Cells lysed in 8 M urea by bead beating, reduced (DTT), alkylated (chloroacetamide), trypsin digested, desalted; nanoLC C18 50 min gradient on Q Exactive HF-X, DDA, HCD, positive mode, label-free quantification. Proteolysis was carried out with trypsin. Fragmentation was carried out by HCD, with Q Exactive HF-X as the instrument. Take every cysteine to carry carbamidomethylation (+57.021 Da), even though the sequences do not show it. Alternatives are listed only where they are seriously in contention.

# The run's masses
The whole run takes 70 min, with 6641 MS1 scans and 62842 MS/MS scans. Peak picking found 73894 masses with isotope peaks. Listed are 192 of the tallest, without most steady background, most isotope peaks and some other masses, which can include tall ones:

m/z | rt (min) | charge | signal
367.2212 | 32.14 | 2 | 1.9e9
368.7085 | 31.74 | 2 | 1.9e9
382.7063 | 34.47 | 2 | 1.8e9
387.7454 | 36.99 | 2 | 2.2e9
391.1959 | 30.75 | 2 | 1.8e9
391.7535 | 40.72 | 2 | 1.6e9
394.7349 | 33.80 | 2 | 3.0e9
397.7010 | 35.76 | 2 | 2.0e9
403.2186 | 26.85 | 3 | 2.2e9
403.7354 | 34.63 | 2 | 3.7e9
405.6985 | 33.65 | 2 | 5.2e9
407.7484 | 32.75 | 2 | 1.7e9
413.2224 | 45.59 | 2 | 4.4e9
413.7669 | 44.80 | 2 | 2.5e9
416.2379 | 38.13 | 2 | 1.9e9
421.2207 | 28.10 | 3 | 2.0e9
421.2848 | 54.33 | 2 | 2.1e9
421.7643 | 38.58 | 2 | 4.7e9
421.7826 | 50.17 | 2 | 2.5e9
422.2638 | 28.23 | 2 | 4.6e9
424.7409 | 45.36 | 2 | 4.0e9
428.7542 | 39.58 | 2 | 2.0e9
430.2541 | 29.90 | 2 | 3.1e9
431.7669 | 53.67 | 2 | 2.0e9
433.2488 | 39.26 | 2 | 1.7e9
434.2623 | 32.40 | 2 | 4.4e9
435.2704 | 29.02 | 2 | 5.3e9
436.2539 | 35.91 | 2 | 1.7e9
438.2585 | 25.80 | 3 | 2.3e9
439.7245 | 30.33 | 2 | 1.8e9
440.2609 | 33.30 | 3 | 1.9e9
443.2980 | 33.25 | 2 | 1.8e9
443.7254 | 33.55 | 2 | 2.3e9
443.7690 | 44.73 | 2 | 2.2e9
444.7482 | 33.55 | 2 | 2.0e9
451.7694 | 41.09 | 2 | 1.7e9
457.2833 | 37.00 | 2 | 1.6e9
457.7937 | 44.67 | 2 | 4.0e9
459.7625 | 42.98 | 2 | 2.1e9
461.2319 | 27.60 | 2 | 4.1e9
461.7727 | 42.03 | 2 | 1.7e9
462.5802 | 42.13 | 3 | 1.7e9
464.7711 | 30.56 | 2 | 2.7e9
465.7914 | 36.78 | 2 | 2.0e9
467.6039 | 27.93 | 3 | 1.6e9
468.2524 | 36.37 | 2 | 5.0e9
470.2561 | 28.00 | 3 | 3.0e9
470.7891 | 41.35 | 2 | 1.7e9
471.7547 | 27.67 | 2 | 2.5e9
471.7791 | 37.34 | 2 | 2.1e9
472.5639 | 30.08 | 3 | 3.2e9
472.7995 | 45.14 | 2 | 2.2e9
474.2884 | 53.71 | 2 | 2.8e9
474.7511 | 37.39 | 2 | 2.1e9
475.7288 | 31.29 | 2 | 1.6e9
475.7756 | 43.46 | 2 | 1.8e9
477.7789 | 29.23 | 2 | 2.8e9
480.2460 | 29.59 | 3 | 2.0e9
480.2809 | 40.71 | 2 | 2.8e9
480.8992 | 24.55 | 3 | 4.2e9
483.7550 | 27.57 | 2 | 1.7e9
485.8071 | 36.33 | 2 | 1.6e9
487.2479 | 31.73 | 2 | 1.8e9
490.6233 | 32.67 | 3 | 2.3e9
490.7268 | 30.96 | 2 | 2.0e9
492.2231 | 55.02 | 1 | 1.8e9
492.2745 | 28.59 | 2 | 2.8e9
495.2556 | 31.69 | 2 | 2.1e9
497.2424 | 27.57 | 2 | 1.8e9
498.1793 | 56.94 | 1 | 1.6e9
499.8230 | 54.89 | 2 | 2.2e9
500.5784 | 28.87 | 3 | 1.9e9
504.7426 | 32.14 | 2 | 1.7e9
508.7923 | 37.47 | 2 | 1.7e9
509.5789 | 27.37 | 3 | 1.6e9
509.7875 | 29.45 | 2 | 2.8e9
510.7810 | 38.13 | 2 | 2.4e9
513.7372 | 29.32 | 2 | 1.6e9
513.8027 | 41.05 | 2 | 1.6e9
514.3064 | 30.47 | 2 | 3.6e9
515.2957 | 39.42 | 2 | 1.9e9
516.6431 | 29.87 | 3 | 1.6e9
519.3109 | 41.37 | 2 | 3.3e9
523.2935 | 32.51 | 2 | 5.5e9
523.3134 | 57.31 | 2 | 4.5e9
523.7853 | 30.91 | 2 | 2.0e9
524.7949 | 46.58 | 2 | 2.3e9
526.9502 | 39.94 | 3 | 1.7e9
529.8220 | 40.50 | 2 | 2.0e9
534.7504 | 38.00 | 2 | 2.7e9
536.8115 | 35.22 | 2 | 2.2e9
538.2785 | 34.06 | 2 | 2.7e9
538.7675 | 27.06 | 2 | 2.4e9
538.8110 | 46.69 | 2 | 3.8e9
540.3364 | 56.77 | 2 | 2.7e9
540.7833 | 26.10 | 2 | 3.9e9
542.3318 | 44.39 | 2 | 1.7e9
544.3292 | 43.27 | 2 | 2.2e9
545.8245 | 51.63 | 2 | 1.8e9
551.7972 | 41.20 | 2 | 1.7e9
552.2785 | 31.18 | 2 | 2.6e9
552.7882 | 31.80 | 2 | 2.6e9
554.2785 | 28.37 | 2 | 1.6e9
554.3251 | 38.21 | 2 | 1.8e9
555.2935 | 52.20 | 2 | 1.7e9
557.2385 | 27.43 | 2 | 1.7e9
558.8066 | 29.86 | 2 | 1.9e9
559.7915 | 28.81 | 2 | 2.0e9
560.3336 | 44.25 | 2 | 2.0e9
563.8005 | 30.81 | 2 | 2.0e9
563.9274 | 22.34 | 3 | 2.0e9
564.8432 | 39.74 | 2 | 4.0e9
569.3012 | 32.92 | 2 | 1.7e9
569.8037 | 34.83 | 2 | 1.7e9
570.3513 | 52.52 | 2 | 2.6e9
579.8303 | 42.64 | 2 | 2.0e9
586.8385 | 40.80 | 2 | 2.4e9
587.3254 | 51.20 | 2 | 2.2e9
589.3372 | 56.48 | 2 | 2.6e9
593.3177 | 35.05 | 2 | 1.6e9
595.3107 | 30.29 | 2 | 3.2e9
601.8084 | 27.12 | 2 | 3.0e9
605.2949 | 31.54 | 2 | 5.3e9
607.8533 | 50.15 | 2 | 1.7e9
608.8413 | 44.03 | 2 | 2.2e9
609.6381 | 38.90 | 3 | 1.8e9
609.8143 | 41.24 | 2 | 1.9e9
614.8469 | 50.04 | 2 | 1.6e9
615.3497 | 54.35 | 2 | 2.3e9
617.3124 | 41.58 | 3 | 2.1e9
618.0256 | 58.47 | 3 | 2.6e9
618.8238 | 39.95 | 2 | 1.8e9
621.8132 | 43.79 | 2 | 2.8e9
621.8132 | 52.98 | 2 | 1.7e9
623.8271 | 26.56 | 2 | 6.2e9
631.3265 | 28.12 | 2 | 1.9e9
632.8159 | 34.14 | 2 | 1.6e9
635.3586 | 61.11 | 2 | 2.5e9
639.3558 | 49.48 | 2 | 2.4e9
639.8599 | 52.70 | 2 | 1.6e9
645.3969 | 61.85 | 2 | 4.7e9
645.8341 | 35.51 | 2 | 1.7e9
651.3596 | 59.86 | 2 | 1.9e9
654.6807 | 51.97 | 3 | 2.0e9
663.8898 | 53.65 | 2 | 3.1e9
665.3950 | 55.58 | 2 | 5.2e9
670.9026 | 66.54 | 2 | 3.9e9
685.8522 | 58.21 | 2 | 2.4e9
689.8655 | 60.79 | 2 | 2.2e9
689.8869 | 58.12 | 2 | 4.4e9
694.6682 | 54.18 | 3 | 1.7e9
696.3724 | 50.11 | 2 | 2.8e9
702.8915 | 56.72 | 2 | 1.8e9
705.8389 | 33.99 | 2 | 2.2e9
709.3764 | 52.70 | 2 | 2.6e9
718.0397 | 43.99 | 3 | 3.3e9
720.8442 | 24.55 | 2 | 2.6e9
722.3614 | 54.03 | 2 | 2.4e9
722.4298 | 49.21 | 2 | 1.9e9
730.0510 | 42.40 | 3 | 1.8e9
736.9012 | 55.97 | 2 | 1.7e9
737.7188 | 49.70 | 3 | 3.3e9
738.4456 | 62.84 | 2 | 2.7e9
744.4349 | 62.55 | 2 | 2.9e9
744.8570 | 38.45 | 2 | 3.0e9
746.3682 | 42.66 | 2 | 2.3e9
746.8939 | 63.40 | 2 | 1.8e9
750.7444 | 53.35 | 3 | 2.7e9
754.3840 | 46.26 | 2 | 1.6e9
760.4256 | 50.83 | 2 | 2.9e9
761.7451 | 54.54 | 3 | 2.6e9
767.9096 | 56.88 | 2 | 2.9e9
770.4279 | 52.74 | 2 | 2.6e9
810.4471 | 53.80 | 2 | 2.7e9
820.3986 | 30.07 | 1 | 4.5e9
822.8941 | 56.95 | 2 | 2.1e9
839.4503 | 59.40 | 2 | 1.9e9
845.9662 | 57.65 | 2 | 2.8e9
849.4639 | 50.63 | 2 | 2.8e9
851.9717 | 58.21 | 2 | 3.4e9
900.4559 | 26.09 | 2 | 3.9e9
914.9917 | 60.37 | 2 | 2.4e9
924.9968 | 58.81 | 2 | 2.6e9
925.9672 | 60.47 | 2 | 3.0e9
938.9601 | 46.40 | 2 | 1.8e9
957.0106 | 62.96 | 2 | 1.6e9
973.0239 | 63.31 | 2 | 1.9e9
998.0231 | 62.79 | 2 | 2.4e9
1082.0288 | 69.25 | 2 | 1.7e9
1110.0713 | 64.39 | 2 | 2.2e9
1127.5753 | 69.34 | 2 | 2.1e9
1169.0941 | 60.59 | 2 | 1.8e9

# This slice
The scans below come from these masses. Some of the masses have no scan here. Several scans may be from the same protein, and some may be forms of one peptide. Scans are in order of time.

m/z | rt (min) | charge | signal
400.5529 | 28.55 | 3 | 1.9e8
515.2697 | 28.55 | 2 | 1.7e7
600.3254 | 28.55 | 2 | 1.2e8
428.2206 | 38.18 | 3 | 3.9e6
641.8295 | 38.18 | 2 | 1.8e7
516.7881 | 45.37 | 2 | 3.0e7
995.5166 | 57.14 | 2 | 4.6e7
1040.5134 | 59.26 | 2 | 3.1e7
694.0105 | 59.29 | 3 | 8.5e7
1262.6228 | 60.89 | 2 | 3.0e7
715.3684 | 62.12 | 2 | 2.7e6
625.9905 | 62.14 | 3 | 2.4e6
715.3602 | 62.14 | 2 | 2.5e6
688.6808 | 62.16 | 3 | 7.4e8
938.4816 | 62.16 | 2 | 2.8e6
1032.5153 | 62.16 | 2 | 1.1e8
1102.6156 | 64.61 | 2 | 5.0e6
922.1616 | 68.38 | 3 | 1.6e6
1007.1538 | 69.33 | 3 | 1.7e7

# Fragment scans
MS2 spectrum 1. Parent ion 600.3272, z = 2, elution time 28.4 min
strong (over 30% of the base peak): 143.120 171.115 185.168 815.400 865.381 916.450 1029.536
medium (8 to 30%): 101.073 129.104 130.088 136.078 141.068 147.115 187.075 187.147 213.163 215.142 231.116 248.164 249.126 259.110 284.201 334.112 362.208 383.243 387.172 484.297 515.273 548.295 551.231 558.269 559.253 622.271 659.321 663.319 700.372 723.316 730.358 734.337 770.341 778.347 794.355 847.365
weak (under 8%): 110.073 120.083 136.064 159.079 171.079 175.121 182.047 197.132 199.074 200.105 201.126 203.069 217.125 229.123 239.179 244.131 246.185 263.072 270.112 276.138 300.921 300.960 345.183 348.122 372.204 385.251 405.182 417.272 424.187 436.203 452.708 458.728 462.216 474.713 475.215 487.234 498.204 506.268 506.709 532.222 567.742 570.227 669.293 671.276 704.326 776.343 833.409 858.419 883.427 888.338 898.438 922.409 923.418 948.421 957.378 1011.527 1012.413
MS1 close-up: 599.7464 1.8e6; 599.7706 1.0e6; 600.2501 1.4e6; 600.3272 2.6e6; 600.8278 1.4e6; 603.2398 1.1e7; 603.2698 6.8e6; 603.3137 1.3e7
Best hit: AVITDSETHVK
Certainty: firm
Protein: Aldehyde-alcohol dehydrogenase (adhE, A0AAW9JXB7)
Peak assignments:
- 110.073: immonium H
- 129.104: y1-H2O
- 130.088: y1-NH3
- 143.120: a2
- 147.115: y1
- 171.115: b2
- 246.185: y2
- 284.201: b3
- 383.243: y3
- 385.251: b4
- 458.728: y8^2
- 484.297: y4
- 506.268: y9-H2O^2
- 515.273: y9^2
- 700.372: y6
- 815.400: y7
- 898.438: y8-H2O
- 916.450: y8
- 1011.527: y9-H2O
- 1029.536: y9

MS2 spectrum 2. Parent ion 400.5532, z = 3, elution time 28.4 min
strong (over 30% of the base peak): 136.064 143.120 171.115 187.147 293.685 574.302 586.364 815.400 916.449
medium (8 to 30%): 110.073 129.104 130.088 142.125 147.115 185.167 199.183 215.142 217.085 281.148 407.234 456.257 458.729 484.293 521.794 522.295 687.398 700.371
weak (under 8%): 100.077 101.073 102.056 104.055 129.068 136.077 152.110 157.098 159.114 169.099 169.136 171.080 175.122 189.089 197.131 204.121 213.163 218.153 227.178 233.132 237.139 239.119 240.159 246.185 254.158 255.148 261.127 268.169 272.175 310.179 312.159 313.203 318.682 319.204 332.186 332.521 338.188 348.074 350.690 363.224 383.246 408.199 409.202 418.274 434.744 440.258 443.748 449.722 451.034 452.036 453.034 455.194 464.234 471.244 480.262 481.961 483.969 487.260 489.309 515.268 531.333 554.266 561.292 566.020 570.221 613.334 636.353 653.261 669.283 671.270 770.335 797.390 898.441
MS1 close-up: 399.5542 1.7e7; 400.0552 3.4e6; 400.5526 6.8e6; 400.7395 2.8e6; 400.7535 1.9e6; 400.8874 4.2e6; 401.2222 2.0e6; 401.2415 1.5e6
The same neutral mass as scan 1, in a different charge state and at about the same time. Shared peaks include scan 1's y2, y3, y4, y6, y7, y8, y8^2 and y9^2.
Best hit: AVITDSETHVK
Certainty: firm
Protein: Aldehyde-alcohol dehydrogenase (adhE, A0AAW9JXB7)
Peak assignments:
- 102.056: immonium E
- 110.073: immonium H
- 129.104: y1-H2O
- 130.088: y1-NH3
- 143.120: a2
- 147.115: y1
- 171.115: b2
- 246.185: y2
- 338.188: internal THV
- 350.690: y6^2
- 383.246: y3
- 449.722: y8-H2O^2
- 455.194: internal SETH
- 458.729: y8^2
- 484.293: y4
- 515.268: y9^2
- 613.334: y5
- 700.371: y6
- 797.390: y7-H2O
- 815.400: y7
- 898.441: y8-H2O
- 916.449: y8

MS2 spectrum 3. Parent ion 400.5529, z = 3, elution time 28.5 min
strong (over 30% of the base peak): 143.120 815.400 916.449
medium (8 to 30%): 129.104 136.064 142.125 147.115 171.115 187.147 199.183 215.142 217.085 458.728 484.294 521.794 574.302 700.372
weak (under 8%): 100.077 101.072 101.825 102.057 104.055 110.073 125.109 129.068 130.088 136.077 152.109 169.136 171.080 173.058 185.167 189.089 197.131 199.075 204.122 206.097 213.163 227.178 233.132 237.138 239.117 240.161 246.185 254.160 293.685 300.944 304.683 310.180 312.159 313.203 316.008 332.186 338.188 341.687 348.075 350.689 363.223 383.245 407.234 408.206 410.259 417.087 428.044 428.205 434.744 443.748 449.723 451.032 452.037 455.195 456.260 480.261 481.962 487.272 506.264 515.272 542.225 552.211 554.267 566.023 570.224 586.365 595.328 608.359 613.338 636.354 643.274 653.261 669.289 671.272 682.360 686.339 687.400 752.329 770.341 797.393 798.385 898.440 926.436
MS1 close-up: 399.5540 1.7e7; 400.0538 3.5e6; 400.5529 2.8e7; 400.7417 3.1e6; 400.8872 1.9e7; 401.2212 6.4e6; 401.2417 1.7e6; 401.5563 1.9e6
Same precursor as scan 2 and at about the same time. The peaks in common include that scan's y4, y5, y6, y6^2, y7, y8, y8^2 and y9^2.
Best hit: AVITDSETHVK
Certainty: firm
Protein: Aldehyde-alcohol dehydrogenase (adhE, A0AAW9JXB7)
Peak assignments:
- 102.057: immonium E
- 110.073: immonium H
- 129.104: y1-H2O
- 130.088: y1-NH3
- 143.120: a2
- 147.115: y1
- 171.115: b2
- 185.167: internal VI-CO
- 187.147: internal IT-CO
- 189.089: internal TD-CO
- 197.131: internal IT-H2O
- 199.075: internal TD-H2O
- 213.163: internal VI
- 215.142: internal IT
- 217.085: internal TD
- 237.138: internal HV
- 239.117: internal TH
- 246.185: y2
- 338.188: internal THV
- 341.687: y6-H2O^2
- 350.689: y6^2
- 383.245: y3
- 408.206: y7^2
- 449.723: y8-H2O^2
- 455.195: internal SETH
- 458.728: y8^2
- 484.294: y4
- 506.264: y9-H2O^2
- 515.272: y9^2
- 595.328: y5-H2O
- 613.338: y5
- 682.360: y6-H2O
- 700.372: y6
- 797.393: y7-H2O
- 815.400: y7
- 898.440: y8-H2O
- 916.449: y8

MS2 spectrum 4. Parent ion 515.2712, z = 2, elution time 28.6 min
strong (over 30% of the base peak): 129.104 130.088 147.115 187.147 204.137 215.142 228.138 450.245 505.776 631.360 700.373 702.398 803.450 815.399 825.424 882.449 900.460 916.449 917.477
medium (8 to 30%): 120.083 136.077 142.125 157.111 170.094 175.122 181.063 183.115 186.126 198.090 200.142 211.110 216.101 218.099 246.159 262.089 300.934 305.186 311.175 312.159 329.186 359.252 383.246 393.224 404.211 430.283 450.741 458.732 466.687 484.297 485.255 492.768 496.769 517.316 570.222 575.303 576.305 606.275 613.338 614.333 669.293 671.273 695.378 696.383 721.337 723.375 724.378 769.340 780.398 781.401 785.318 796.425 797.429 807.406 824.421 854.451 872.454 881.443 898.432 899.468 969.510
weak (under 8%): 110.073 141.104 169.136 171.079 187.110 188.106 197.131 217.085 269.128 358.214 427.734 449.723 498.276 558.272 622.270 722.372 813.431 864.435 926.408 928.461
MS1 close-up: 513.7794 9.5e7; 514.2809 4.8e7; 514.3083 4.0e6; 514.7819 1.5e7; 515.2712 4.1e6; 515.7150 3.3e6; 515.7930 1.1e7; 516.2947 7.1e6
Against scan 3, the neutral mass is about 170.11 Da lighter. The two peak together, so the shorter may have broken off the longer in the ion source. Shared peaks include that scan's y1, y3, y4, y5, y6, y7, y8 and y8^2.
Best hit: ITDSETHVK
Certainty: firm
Protein: Aldehyde-alcohol dehydrogenase (adhE, A0AAW9JXB7)
Peak assignments:
- 110.073: immonium H
- 129.104: y1-H2O
- 130.088: y1-NH3
- 147.115: y1
- 187.147: a2
- 197.131: b2-H2O
- 215.142: b2
- 312.159: b3-H2O
- 383.246: y3
- 449.723: y8-H2O^2
- 458.732: y8^2
- 484.297: y4
- 613.338: y5
- 700.373: y6
- 815.399: y7
- 898.432: y8-H2O
- 916.449: y8

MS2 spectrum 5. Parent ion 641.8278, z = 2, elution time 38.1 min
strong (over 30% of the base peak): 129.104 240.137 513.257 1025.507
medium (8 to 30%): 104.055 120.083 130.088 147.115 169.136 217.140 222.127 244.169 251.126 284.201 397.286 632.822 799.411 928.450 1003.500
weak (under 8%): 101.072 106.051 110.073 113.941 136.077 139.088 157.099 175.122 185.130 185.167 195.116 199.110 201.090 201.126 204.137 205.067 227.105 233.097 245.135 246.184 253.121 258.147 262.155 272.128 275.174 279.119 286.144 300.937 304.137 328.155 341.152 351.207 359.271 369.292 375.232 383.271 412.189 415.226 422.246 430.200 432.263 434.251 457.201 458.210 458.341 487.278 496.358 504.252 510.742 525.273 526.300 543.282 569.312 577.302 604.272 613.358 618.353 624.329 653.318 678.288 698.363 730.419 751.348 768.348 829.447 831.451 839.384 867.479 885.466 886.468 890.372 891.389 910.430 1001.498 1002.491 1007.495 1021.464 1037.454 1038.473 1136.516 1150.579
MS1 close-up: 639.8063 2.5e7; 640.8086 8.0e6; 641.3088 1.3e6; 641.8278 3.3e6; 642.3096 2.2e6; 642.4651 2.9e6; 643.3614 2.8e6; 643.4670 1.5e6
Best hit: EKPETEFFGAK
Certainty: firm
Protein: Aldehyde-alcohol dehydrogenase (adhE, A0AAW9JXB7)
Peak assignments:
- 120.083: immonium F
- 129.104: y1-H2O
- 130.088: y1-NH3
- 147.115: y1
- 199.110: internal PE-CO
- 201.126: y2-NH3
- 227.105: internal PE
- 240.137: b2-H2O
- 258.147: b2
- 275.174: y3
- 328.155: internal PET
- 422.246: y4
- 457.201: internal PETE
- 504.252: y9-H2O^2
- 513.257: y9^2
- 569.312: y5
- 577.302: y10^2
- 604.272: internal PETEF
- 632.822: prec-H2O^2
- 698.363: y6
- 799.411: y7
- 910.430: y8-H2O
- 928.450: y8
- 1007.495: y9-H2O
- 1025.507: y9
- 1136.516: b10

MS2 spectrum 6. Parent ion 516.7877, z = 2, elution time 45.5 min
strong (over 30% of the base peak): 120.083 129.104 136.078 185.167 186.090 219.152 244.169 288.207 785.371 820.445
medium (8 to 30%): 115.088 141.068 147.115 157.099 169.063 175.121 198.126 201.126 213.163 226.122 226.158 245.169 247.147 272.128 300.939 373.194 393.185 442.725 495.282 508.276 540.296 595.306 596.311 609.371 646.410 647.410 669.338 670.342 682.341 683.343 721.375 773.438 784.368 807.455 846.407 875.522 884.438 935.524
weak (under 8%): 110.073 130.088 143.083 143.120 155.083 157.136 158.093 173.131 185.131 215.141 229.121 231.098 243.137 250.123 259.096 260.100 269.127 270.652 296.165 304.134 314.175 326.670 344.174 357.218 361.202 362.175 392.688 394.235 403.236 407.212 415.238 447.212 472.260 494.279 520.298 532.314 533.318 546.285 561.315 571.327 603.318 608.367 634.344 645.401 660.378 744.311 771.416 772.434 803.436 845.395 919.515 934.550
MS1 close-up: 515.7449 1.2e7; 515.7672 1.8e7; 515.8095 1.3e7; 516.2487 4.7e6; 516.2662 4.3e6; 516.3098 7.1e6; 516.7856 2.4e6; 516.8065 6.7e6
Best hit: PQFVMSVPK
Certainty: tentative
Protein: Aldehyde-alcohol dehydrogenase (adhE, A0AAW9JXB7), if the peptide is right
Peak assignments:
- 120.083: immonium F
- 129.104: y1-H2O
- 130.088: y1-NH3
- 147.115: y1
- 198.126: a2
- 226.122: b2
- 226.158: y2-H2O
- 244.169: y2
- 373.194: b3
- 472.260: b4
- 508.276: prec-NH3^2
- 561.315: y5
- 660.378: y6
- 807.455: y7
- 935.524: y8

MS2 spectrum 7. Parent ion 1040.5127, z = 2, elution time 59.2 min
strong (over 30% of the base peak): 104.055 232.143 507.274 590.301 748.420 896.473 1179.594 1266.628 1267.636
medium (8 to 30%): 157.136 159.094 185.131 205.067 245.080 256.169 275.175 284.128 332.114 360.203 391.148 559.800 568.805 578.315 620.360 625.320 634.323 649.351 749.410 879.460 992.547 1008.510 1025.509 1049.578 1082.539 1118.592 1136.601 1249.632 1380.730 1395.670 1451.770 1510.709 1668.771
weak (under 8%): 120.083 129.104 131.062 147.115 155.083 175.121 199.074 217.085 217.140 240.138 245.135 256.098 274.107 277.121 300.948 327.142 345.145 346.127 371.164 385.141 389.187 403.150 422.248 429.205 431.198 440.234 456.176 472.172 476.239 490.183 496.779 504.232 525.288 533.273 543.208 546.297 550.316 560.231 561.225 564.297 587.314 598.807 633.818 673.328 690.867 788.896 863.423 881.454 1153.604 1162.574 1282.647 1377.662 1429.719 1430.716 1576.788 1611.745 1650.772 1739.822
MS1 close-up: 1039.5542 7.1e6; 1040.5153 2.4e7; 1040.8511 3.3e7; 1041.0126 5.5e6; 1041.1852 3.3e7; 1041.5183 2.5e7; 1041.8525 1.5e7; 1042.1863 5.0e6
Against scan 5, the neutral mass is about 797.37 Da heavier. Shared peaks include that scan's y1, y3, y4 and y9.
Best hit: GM[+15.9949]WLFFEKPETEFFGAK
Certainty: good
Protein: Aldehyde-alcohol dehydrogenase (adhE, A0AAW9JXB7)
Peak assignments:
- 104.055: immonium M
- 120.083: immonium F
- 129.104: y1-H2O
- 147.115: y1
- 159.094: immonium W
- 205.067: b2
- 275.175: y3
- 391.148: b3
- 422.248: y4
- 440.234: b4-CH4SO
- 476.239: a4
- 504.232: b4
- 788.896: y13^2
- 863.423: b7-CH4SO
- 1008.510: prec-CH4SO^2
- 1025.509: y9
- 1153.604: y10
- 1282.647: y11
- 1429.719: y12
- 1430.716: y12 13C
- 1576.788: y13

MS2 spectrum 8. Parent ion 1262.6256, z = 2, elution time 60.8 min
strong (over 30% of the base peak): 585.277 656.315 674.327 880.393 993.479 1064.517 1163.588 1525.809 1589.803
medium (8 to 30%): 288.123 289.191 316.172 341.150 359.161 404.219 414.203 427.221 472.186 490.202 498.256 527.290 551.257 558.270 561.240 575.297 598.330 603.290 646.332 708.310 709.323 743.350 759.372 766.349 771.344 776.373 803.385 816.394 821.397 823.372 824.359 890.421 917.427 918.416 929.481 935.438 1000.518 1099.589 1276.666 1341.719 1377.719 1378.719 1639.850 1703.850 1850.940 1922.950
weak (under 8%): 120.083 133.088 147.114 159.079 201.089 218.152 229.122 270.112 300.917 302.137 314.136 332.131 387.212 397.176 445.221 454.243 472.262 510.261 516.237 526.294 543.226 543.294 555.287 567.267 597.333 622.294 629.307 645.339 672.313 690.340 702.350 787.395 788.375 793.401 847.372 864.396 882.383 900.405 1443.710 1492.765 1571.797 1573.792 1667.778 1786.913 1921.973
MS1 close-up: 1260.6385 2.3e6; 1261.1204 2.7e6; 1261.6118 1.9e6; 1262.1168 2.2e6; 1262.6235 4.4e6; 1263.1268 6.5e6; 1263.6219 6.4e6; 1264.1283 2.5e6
Best hit: GTEAMLAFNPDTIVALGGGSAM[+15.9949]DAAK
Certainty: firm
Protein: Aldehyde-alcohol dehydrogenase (adhE, A0AAW9JXB7)
Peak assignments:
- 120.083: immonium F
- 147.114: y1
- 159.079: b2
- 201.089: internal EA
- 218.152: y2
- 270.112: b3-H2O
- 288.123: b3
- 289.191: y3
- 302.137: internal TEA
- 314.136: internal PDT
- 316.172: internal AML
- 332.131: internal EAM
- 341.150: b4-H2O
- 359.161: b4
- 387.212: internal AMLA
- 404.219: y4
- 427.221: internal PDTI
- 490.202: b5
- 526.294: internal PDTIV
- 551.257: y5
- 585.277: b6-H2O
- 597.333: internal PDTIVA
- 603.290: b6
- 622.294: y6
- 646.332: a7
- 656.315: b7-H2O
- 674.327: b7
- 702.350: y8-CH4SO
- 709.323: y7
- 759.372: y9-CH4SO
- 766.349: y8
- 793.401: a8
- 803.385: b8-H2O
- 816.394: y10-CH4SO
- 821.397: b8
- 823.372: y9
- 880.393: y10
- 917.427: b9-H2O
- 918.416: b9-NH3
- 929.481: y11-CH4SO
- 935.438: b9
- 993.479: y11
- 1000.518: y12-CH4SO
- 1064.517: y12
- 1099.589: y13-CH4SO
- 1163.588: y13
- 1276.666: y14
- 1377.719: y15
- 1378.719: y15 13C
- 1443.710: b14-NH3
- 1525.809: y17-CH4SO
- 1571.797: y17-H2O
- 1589.803: y17
- 1639.850: y18-CH4SO
- 1703.850: y18
- 1786.913: y19-CH4SO

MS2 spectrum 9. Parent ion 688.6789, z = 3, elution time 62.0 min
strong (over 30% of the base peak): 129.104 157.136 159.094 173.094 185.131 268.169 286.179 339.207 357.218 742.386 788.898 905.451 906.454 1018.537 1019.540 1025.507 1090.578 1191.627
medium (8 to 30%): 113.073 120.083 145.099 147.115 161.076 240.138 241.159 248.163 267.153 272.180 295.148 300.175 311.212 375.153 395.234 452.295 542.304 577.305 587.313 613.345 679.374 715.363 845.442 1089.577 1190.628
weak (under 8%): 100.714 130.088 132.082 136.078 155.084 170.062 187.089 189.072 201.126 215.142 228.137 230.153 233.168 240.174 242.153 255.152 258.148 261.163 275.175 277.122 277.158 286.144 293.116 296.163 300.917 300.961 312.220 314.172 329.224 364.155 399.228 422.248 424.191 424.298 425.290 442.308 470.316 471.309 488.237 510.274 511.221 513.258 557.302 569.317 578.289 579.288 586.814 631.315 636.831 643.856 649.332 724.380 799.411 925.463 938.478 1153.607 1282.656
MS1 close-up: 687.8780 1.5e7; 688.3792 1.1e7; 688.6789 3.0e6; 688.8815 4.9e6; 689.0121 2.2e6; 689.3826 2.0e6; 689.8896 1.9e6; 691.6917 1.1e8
Compared with scan 7, this peptide measures about 16.00 Da lighter. Recurring here: scan 7's y1, y3, y4, y9, y10, y11 and y13^2. Moved by the same mass: scan 7's b2 to 189.072, b3 to 375.153, b4 to 488.237.
Best hit: GMWLFFEKPETEFFGAK
Certainty: firm
Protein: Aldehyde-alcohol dehydrogenase (adhE, A0AAW9JXB7)
Peak assignments:
- 120.083: immonium F
- 129.104: y1-H2O
- 130.088: y1-NH3
- 147.115: y1
- 159.094: immonium W
- 161.076: a2
- 189.072: b2
- 201.126: y2-NH3
- 258.148: y3-NH3
- 275.175: y3
- 375.153: b3
- 422.248: y4
- 424.191: internal FFE
- 488.237: b4
- 513.258: y9^2
- 569.317: y5
- 577.305: y10^2
- 578.289: internal MWLF
- 715.363: y12^2
- 788.898: y13^2
- 799.411: y7
- 845.442: y14^2
- 938.478: y15^2
- 1025.507: y9
- 1153.607: y10
- 1282.656: y11
Probably mixed in: ALTALYEAFFTK, charge 2, m/z 687.88; its peaks: b2 185.131, y2 248.163, b3 286.179, b4 357.218, y3 395.234, y4 542.304, y5 613.345, y6 742.386, y7 905.451, y8 1018.537, y9 1089.577, y10 1190.628

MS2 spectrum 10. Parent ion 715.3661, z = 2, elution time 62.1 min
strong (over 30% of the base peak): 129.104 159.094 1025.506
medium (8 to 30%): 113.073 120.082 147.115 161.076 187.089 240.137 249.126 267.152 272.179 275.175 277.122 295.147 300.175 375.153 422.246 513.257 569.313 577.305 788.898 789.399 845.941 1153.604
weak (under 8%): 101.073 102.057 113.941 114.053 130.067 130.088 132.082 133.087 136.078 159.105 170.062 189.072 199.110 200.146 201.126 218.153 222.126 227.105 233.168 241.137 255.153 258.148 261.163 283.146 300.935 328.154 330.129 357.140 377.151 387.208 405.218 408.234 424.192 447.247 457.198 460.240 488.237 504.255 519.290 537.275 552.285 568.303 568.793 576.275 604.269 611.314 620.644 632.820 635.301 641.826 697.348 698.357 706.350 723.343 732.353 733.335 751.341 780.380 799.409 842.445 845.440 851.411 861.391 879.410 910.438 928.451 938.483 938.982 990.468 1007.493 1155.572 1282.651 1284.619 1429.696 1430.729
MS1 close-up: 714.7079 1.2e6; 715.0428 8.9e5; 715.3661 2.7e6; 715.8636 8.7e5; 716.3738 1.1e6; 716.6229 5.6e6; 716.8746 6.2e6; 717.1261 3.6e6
Against scan 5, the neutral mass is about 147.08 Da heavier. Shared peaks include that scan's y4, y5, y6, y7, y8, y9, y9^2 and y10^2. Moved by the same mass: that scan's b2 to 405.218 (b3 here).
Best hit: FEKPETEFFGAK
Certainty: firm
Protein: Aldehyde-alcohol dehydrogenase (adhE, A0AAW9JXB7)
Peak assignments:
- 102.057: immonium E
- 120.082: immonium F
- 129.104: y1-H2O
- 130.088: y1-NH3
- 147.115: y1
- 201.126: y2-NH3
- 218.153: y2
- 249.126: a2
- 258.148: y3-NH3
- 275.175: y3
- 277.122: b2
- 328.154: internal PET
- 387.208: b3-H2O
- 405.218: b3
- 422.246: y4
- 424.192: internal EFF
- 457.198: internal PETE
- 504.255: y9-H2O^2
- 513.257: y9^2
- 552.285: y5-NH3
- 568.303: y10-H2O^2
- 568.793: y10-NH3^2
- 569.313: y5
- 577.305: y10^2
- 604.269: internal PETEF
- 632.820: y11-H2O^2
- 641.826: y11^2
- 698.357: y6
- 706.350: prec-H2O^2
- 751.341: internal PETEFF
- 799.409: y7
- 910.438: y8-H2O
- 928.451: y8
- 990.468: b8-H2O
- 1007.493: y9-H2O
- 1025.506: y9
- 1153.604: y10
- 1282.651: y11

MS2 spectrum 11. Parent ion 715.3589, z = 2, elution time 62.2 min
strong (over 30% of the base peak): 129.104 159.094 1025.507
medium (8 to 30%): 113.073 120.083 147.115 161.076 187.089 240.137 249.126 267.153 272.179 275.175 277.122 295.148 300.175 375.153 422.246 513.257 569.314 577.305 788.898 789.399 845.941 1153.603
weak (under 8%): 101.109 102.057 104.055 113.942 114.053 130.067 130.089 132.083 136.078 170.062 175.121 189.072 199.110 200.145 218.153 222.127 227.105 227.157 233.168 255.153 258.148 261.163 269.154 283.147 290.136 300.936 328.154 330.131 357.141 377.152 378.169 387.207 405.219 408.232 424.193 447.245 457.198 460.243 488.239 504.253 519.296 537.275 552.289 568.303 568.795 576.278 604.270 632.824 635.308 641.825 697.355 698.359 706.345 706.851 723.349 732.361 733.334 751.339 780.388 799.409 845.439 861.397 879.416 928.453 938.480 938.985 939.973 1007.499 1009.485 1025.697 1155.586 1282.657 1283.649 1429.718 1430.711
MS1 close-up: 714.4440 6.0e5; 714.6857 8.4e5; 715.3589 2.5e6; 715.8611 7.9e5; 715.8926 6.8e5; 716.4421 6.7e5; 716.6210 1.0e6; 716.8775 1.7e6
Same precursor as scan 10 and at about the same time. The peaks in common include that scan's y7, y8, y9, y9^2, y10, y10^2, y11 and y11^2.
Best hit: FEKPETEFFGAK
Certainty: firm
Protein: Aldehyde-alcohol dehydrogenase (adhE, A0AAW9JXB7)
Peak assignments:
- 101.109: immonium K
- 102.057: immonium E
- 120.083: immonium F
- 129.104: y1-H2O
- 130.089: y1-NH3
- 147.115: y1
- 218.153: y2
- 249.126: a2
- 258.148: y3-NH3
- 275.175: y3
- 277.122: b2
- 328.154: internal PET
- 378.169: internal TEF
- 387.207: b3-H2O
- 405.219: b3
- 422.246: y4
- 424.193: internal EFF
- 457.198: internal PETE
- 504.253: y9-H2O^2
- 513.257: y9^2
- 552.289: y5-NH3
- 568.303: y10-H2O^2
- 568.795: y10-NH3^2
- 569.314: y5
- 577.305: y10^2
- 604.270: internal PETEF
- 632.824: y11-H2O^2
- 641.825: y11^2
- 698.359: y6
- 706.851: prec-NH3^2
- 732.361: b6
- 751.339: internal PETEFF
- 799.409: y7
- 928.453: y8
- 1007.499: y9-H2O
- 1025.507: y9
- 1153.603: y10
- 1282.657: y11
- 1429.718: prec
- 1430.711: prec 13C

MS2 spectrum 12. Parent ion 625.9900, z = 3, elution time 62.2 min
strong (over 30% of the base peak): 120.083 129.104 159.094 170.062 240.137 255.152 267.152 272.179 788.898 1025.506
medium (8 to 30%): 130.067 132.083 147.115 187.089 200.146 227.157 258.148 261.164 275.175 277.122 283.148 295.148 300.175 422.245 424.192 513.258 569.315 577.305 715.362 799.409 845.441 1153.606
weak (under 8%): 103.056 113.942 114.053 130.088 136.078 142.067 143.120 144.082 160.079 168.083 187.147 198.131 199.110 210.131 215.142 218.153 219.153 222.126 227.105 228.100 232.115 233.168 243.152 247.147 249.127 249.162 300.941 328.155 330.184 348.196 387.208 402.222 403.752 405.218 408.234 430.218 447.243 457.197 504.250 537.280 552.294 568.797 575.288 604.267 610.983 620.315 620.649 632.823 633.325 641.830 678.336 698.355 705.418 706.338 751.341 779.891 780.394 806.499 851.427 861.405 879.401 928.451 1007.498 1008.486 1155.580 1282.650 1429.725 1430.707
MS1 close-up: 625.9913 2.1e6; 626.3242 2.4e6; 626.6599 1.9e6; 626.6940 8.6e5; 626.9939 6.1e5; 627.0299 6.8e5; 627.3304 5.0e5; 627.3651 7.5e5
Relative to scan 9, this peptide measures about 188.07 Da lighter. The two peak together, so the shorter may have broken off the longer in the ion source. Recurring here: scan 9's y9, y9^2, y10, y10^2, y11, y12^2, y13^2 and y14^2. Moved by the same mass: scan 9's b4 to 300.175 (b2 here).
Best hit: WLFFEKPETEFFGAK
Certainty: firm
Protein: Aldehyde-alcohol dehydrogenase (adhE, A0AAW9JXB7)
Peak assignments:
- 120.083: immonium F
- 129.104: y1-H2O
- 130.088: y1-NH3
- 147.115: y1
- 159.094: immonium W
- 199.110: internal PE-CO
- 218.153: y2
- 227.105: internal PE
- 233.168: internal LF-CO
- 249.127: internal FE-CO
- 258.148: y3-NH3
- 261.164: internal LF
- 267.152: internal FF-CO
- 272.179: a2
- 275.175: y3
- 277.122: internal FE
- 295.148: internal FF
- 300.175: b2
- 328.155: internal PET
- 405.218: y4-NH3
- 408.234: internal LFF
- 422.245: y4
- 424.192: internal FFE
- 447.243: b3
- 457.197: internal PETE
- 504.250: y9-H2O^2
- 513.258: y9^2
- 537.280: internal LFFE
- 552.294: y5-NH3
- 568.797: y10-NH3^2
- 569.315: y5
- 577.305: y10^2
- 604.267: internal PETEF
- 620.315: prec-NH3^3
- 620.649: prec-NH3^3 13C
- 632.823: y11-H2O^2
- 633.325: y11-H2O^2 13C
- 641.830: y11^2
- 698.355: y6
- 715.362: y12^2
- 751.341: internal PETEFF
- 779.891: y13-H2O^2
- 780.394: y13-H2O^2 13C
- 788.898: y13^2
- 799.409: y7
- 845.441: y14^2
- 928.451: y8
- 1007.498: y9-H2O
- 1008.486: y9-NH3
- 1025.506: y9
- 1153.606: y10
- 1282.650: y11
- 1429.725: y12

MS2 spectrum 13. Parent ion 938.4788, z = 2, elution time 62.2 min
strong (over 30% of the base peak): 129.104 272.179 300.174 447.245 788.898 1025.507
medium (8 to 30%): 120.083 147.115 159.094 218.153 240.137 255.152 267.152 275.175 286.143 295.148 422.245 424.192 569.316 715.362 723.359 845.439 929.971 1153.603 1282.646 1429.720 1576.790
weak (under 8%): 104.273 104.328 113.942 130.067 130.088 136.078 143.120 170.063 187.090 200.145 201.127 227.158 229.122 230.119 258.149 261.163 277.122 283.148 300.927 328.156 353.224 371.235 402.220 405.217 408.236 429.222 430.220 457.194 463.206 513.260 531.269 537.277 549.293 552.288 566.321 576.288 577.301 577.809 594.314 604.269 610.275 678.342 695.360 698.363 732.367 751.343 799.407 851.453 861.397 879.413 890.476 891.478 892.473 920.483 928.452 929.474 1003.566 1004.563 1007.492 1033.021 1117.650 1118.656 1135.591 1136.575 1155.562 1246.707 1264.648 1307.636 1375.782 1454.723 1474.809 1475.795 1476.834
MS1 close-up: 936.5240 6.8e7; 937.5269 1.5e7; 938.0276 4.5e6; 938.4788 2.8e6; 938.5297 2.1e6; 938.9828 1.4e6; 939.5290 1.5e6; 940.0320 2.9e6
The same neutral mass as scan 12, in a different charge state and at about the same time. Shared peaks include that scan's y9^2, y10, y10^2, y11, y12, y12^2, y13^2 and y14^2.
Best hit: WLFFEKPETEFFGAK
Certainty: firm
Protein: Aldehyde-alcohol dehydrogenase (adhE, A0AAW9JXB7)
Peak assignments:
- 120.083: immonium F
- 129.104: y1-H2O
- 130.088: y1-NH3
- 147.115: y1
- 159.094: immonium W
- 201.127: y2-NH3
- 218.153: y2
- 258.149: y3-NH3
- 261.163: internal LF
- 267.152: internal FF-CO
- 272.179: a2
- 275.175: y3
- 277.122: internal FE
- 295.148: internal FF
- 300.174: b2
- 328.156: internal PET
- 405.217: y4-NH3
- 408.236: internal LFF
- 422.245: y4
- 424.192: internal FFE
- 447.245: b3
- 513.260: y9^2
- 537.277: internal LFFE
- 552.288: y5-NH3
- 566.321: a4
- 569.316: y5
- 577.301: y10^2
- 594.314: b4
- 604.269: internal PETEF
- 695.360: a5
- 698.363: y6
- 715.362: y12^2
- 723.359: b5
- 751.343: internal PETEFF
- 788.898: y13^2
- 799.407: y7
- 845.439: y14^2
- 851.453: b6
- 928.452: y8
- 929.474: prec-H2O^2
- 929.971: prec-NH3^2
- 1007.492: y9-H2O
- 1025.507: y9
- 1135.591: y10-H2O
- 1136.575: y10-NH3
- 1153.603: y10
- 1282.646: y11
- 1307.636: b10
- 1429.720: y12
- 1454.723: b11
- 1576.790: y13

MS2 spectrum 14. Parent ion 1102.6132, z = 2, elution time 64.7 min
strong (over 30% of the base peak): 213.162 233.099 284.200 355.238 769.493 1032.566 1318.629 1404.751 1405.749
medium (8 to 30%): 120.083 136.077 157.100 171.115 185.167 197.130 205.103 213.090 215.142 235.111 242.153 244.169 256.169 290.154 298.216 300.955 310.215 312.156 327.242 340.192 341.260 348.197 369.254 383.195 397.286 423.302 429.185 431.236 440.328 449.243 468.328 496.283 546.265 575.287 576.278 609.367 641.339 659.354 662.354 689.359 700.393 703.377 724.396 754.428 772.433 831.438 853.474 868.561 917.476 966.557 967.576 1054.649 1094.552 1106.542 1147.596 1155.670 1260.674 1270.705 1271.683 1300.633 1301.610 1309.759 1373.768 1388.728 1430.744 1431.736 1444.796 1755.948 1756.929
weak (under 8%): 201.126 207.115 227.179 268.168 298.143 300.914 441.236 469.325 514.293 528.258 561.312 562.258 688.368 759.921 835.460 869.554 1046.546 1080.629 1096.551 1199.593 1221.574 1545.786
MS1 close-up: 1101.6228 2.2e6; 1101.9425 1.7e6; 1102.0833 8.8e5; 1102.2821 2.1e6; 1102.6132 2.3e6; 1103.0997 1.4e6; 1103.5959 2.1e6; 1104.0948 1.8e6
Best hit: YALTPDVAIIDPQFVMSVPK
Certainty: good
Protein: Aldehyde-alcohol dehydrogenase (adhE, A0AAW9JXB7)
Peak assignments:
- 120.083: immonium F
- 136.077: immonium Y
- 207.115: a2
- 235.111: b2
- 244.169: y2
- 348.197: b3
- 431.236: b4-H2O
- 449.243: b4
- 561.312: y5
- 772.433: y14^2
- 831.438: b8
- 1032.566: y9
- 1147.596: y10
- 1260.674: y11
- 1373.768: y12
- 1444.796: y13
- 1755.948: y16
- 1756.929: b16-H2O

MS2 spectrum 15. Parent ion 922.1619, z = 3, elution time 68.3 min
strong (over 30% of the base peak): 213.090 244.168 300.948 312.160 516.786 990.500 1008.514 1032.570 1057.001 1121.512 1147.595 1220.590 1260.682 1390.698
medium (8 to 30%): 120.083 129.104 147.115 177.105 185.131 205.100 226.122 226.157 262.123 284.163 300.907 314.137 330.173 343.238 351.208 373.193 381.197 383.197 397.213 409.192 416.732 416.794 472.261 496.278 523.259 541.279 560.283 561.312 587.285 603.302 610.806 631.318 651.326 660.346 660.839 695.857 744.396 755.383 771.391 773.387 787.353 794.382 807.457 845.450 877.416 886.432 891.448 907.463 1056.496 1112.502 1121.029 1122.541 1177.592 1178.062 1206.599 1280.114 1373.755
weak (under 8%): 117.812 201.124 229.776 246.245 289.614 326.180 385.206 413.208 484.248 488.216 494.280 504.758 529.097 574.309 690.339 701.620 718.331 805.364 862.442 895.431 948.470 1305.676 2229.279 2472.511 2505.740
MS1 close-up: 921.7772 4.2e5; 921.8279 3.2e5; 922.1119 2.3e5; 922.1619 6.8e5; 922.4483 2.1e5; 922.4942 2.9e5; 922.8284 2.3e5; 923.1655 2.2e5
Best hit: YPLADYALTPDVAIIDPQFVMSVPK isolated at M+1
Certainty: firm
Protein: Aldehyde-alcohol dehydrogenase (adhE, A0AAW9JXB7)
Peak assignments:
- 120.083: immonium F
- 129.104: y1-H2O
- 147.115: y1
- 226.157: y2-H2O
- 244.168: y2
- 284.163: internal SVP
- 312.160: internal PDV
- 314.137: internal TPD
- 343.238: y3
- 373.193: internal PQF
- 383.197: internal PDVA
- 397.213: internal PLAD
- 413.208: internal TPDV
- 472.261: internal PQFV
- 488.216: internal DPQF
- 496.278: internal PDVAI
- 516.786: y9^2
- 560.283: b5
- 561.312: y5
- 574.309: y10^2
- 603.302: internal PQFVM
- 631.318: internal PLADYA
- 690.339: internal PQFVMS
- 794.382: b7
- 807.457: y7
- 907.463: b8
- 990.500: b9-H2O
- 1008.514: b9
- 1032.570: y9
- 1147.595: y10
- 1220.590: b11
- 1260.682: y11
- 1373.755: y12
- 1390.698: b13

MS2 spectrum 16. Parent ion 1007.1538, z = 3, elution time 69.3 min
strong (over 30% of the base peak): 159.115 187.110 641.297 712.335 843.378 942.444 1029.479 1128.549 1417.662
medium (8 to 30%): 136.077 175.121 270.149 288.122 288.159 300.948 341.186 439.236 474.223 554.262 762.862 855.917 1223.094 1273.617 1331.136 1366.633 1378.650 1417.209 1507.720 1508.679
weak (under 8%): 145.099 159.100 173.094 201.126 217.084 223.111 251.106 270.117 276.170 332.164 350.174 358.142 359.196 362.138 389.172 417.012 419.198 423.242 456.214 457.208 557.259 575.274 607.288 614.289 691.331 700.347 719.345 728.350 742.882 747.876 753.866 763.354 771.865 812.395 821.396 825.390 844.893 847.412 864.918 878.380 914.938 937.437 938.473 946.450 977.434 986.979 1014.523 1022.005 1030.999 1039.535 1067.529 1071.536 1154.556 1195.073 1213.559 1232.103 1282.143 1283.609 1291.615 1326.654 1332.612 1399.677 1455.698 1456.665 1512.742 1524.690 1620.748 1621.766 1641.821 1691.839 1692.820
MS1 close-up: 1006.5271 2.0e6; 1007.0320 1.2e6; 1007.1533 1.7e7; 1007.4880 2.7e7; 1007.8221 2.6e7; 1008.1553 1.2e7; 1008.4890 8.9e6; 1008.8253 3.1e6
Best hit: SVTADTGMDVLTHAIESYVSVMASDYTR
Certainty: firm
Protein: Aldehyde-alcohol dehydrogenase (adhE, A0AAW9JXB7)
Peak assignments:
- 136.077: immonium Y
- 145.099: internal TA-CO
- 159.115: a2
- 173.094: internal TA
- 175.121: y1
- 187.110: b2
- 201.126: internal VT
- 217.084: internal DT
- 223.111: internal SY-CO
- 251.106: internal SY
- 270.149: b3-H2O
- 276.170: y2
- 288.122: internal TAD
- 288.159: b3
- 332.164: internal SYV-H2O
- 341.186: b4-H2O
- 350.174: internal SYV
- 359.196: b4
- 389.172: internal TADT
- 423.242: internal LTHA
- 439.236: y3
- 456.214: b5-H2O
- 474.223: b5
- 554.262: y4
- 557.259: b6-H2O
- 575.274: b6
- 614.289: b7-H2O
- 641.297: y5
- 691.331: b14-H2O^2
- 700.347: b14^2
- 712.335: y6
- 747.876: b15-H2O^2
- 812.395: b16-H2O^2
- 821.396: b16^2
- 843.378: y7
- 855.917: b17-H2O^2
- 864.918: b17^2
- 914.938: y16^2
- 937.437: b18-H2O^2
- 942.444: y8
- 946.450: b18^2
- 977.434: b10
- 986.979: b19-H2O^2
- 1022.005: y18^2
- 1029.479: y9
- 1071.536: y19^2
- 1128.549: y10
- 1154.556: b22^2
- 1223.094: y22^2
- 1273.617: y23^2
- 1291.615: y11
- 1331.136: y24^2
- 1366.633: y25^2
- 1378.650: y12
- 1399.677: b14
- 1512.742: b15

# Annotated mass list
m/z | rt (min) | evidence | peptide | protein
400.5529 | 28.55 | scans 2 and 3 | AVITDSETHVK | adhE
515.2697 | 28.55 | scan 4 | ITDSETHVK | adhE
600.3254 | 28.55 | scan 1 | AVITDSETHVK | adhE
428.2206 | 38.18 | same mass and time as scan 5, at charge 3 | EKPETEFFGAK | adhE
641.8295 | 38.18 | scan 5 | EKPETEFFGAK | adhE
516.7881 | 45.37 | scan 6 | PQFVMSVPK (uncertain) | adhE, if the peptide is right
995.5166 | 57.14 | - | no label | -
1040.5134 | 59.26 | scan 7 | GM[+15.9949]WLFFEKPETEFFGAK | adhE
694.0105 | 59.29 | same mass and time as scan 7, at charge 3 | GM[+15.9949]WLFFEKPETEFFGAK | adhE
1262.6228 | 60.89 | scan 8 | GTEAMLAFNPDTIVALGGGSAM[+15.9949]DAAK | adhE
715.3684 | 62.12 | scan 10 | FEKPETEFFGAK | adhE
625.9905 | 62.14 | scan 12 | WLFFEKPETEFFGAK | adhE
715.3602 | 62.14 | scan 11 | FEKPETEFFGAK | adhE
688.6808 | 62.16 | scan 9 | GMWLFFEKPETEFFGAK | adhE
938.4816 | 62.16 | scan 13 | WLFFEKPETEFFGAK | adhE
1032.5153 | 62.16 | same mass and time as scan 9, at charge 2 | GMWLFFEKPETEFFGAK | adhE
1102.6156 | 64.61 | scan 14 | YALTPDVAIIDPQFVMSVPK | adhE
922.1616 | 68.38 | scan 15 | YPLADYALTPDVAIIDPQFVMSVPK isolated at M+1 | adhE
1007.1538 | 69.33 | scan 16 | SVTADTGMDVLTHAIESYVSVMASDYTR | adhE

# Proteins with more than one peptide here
- Scans 1, 2, 3, 4, 5, 7, 8, 9, 10, 11, 12, 13, 14, 15 and 16: 10 peptides of Aldehyde-alcohol dehydrogenase (adhE, A0AAW9JXB7). These scans cover residues 538-580 and 618-681 of its 869 residues. Scan 6 may belong here too.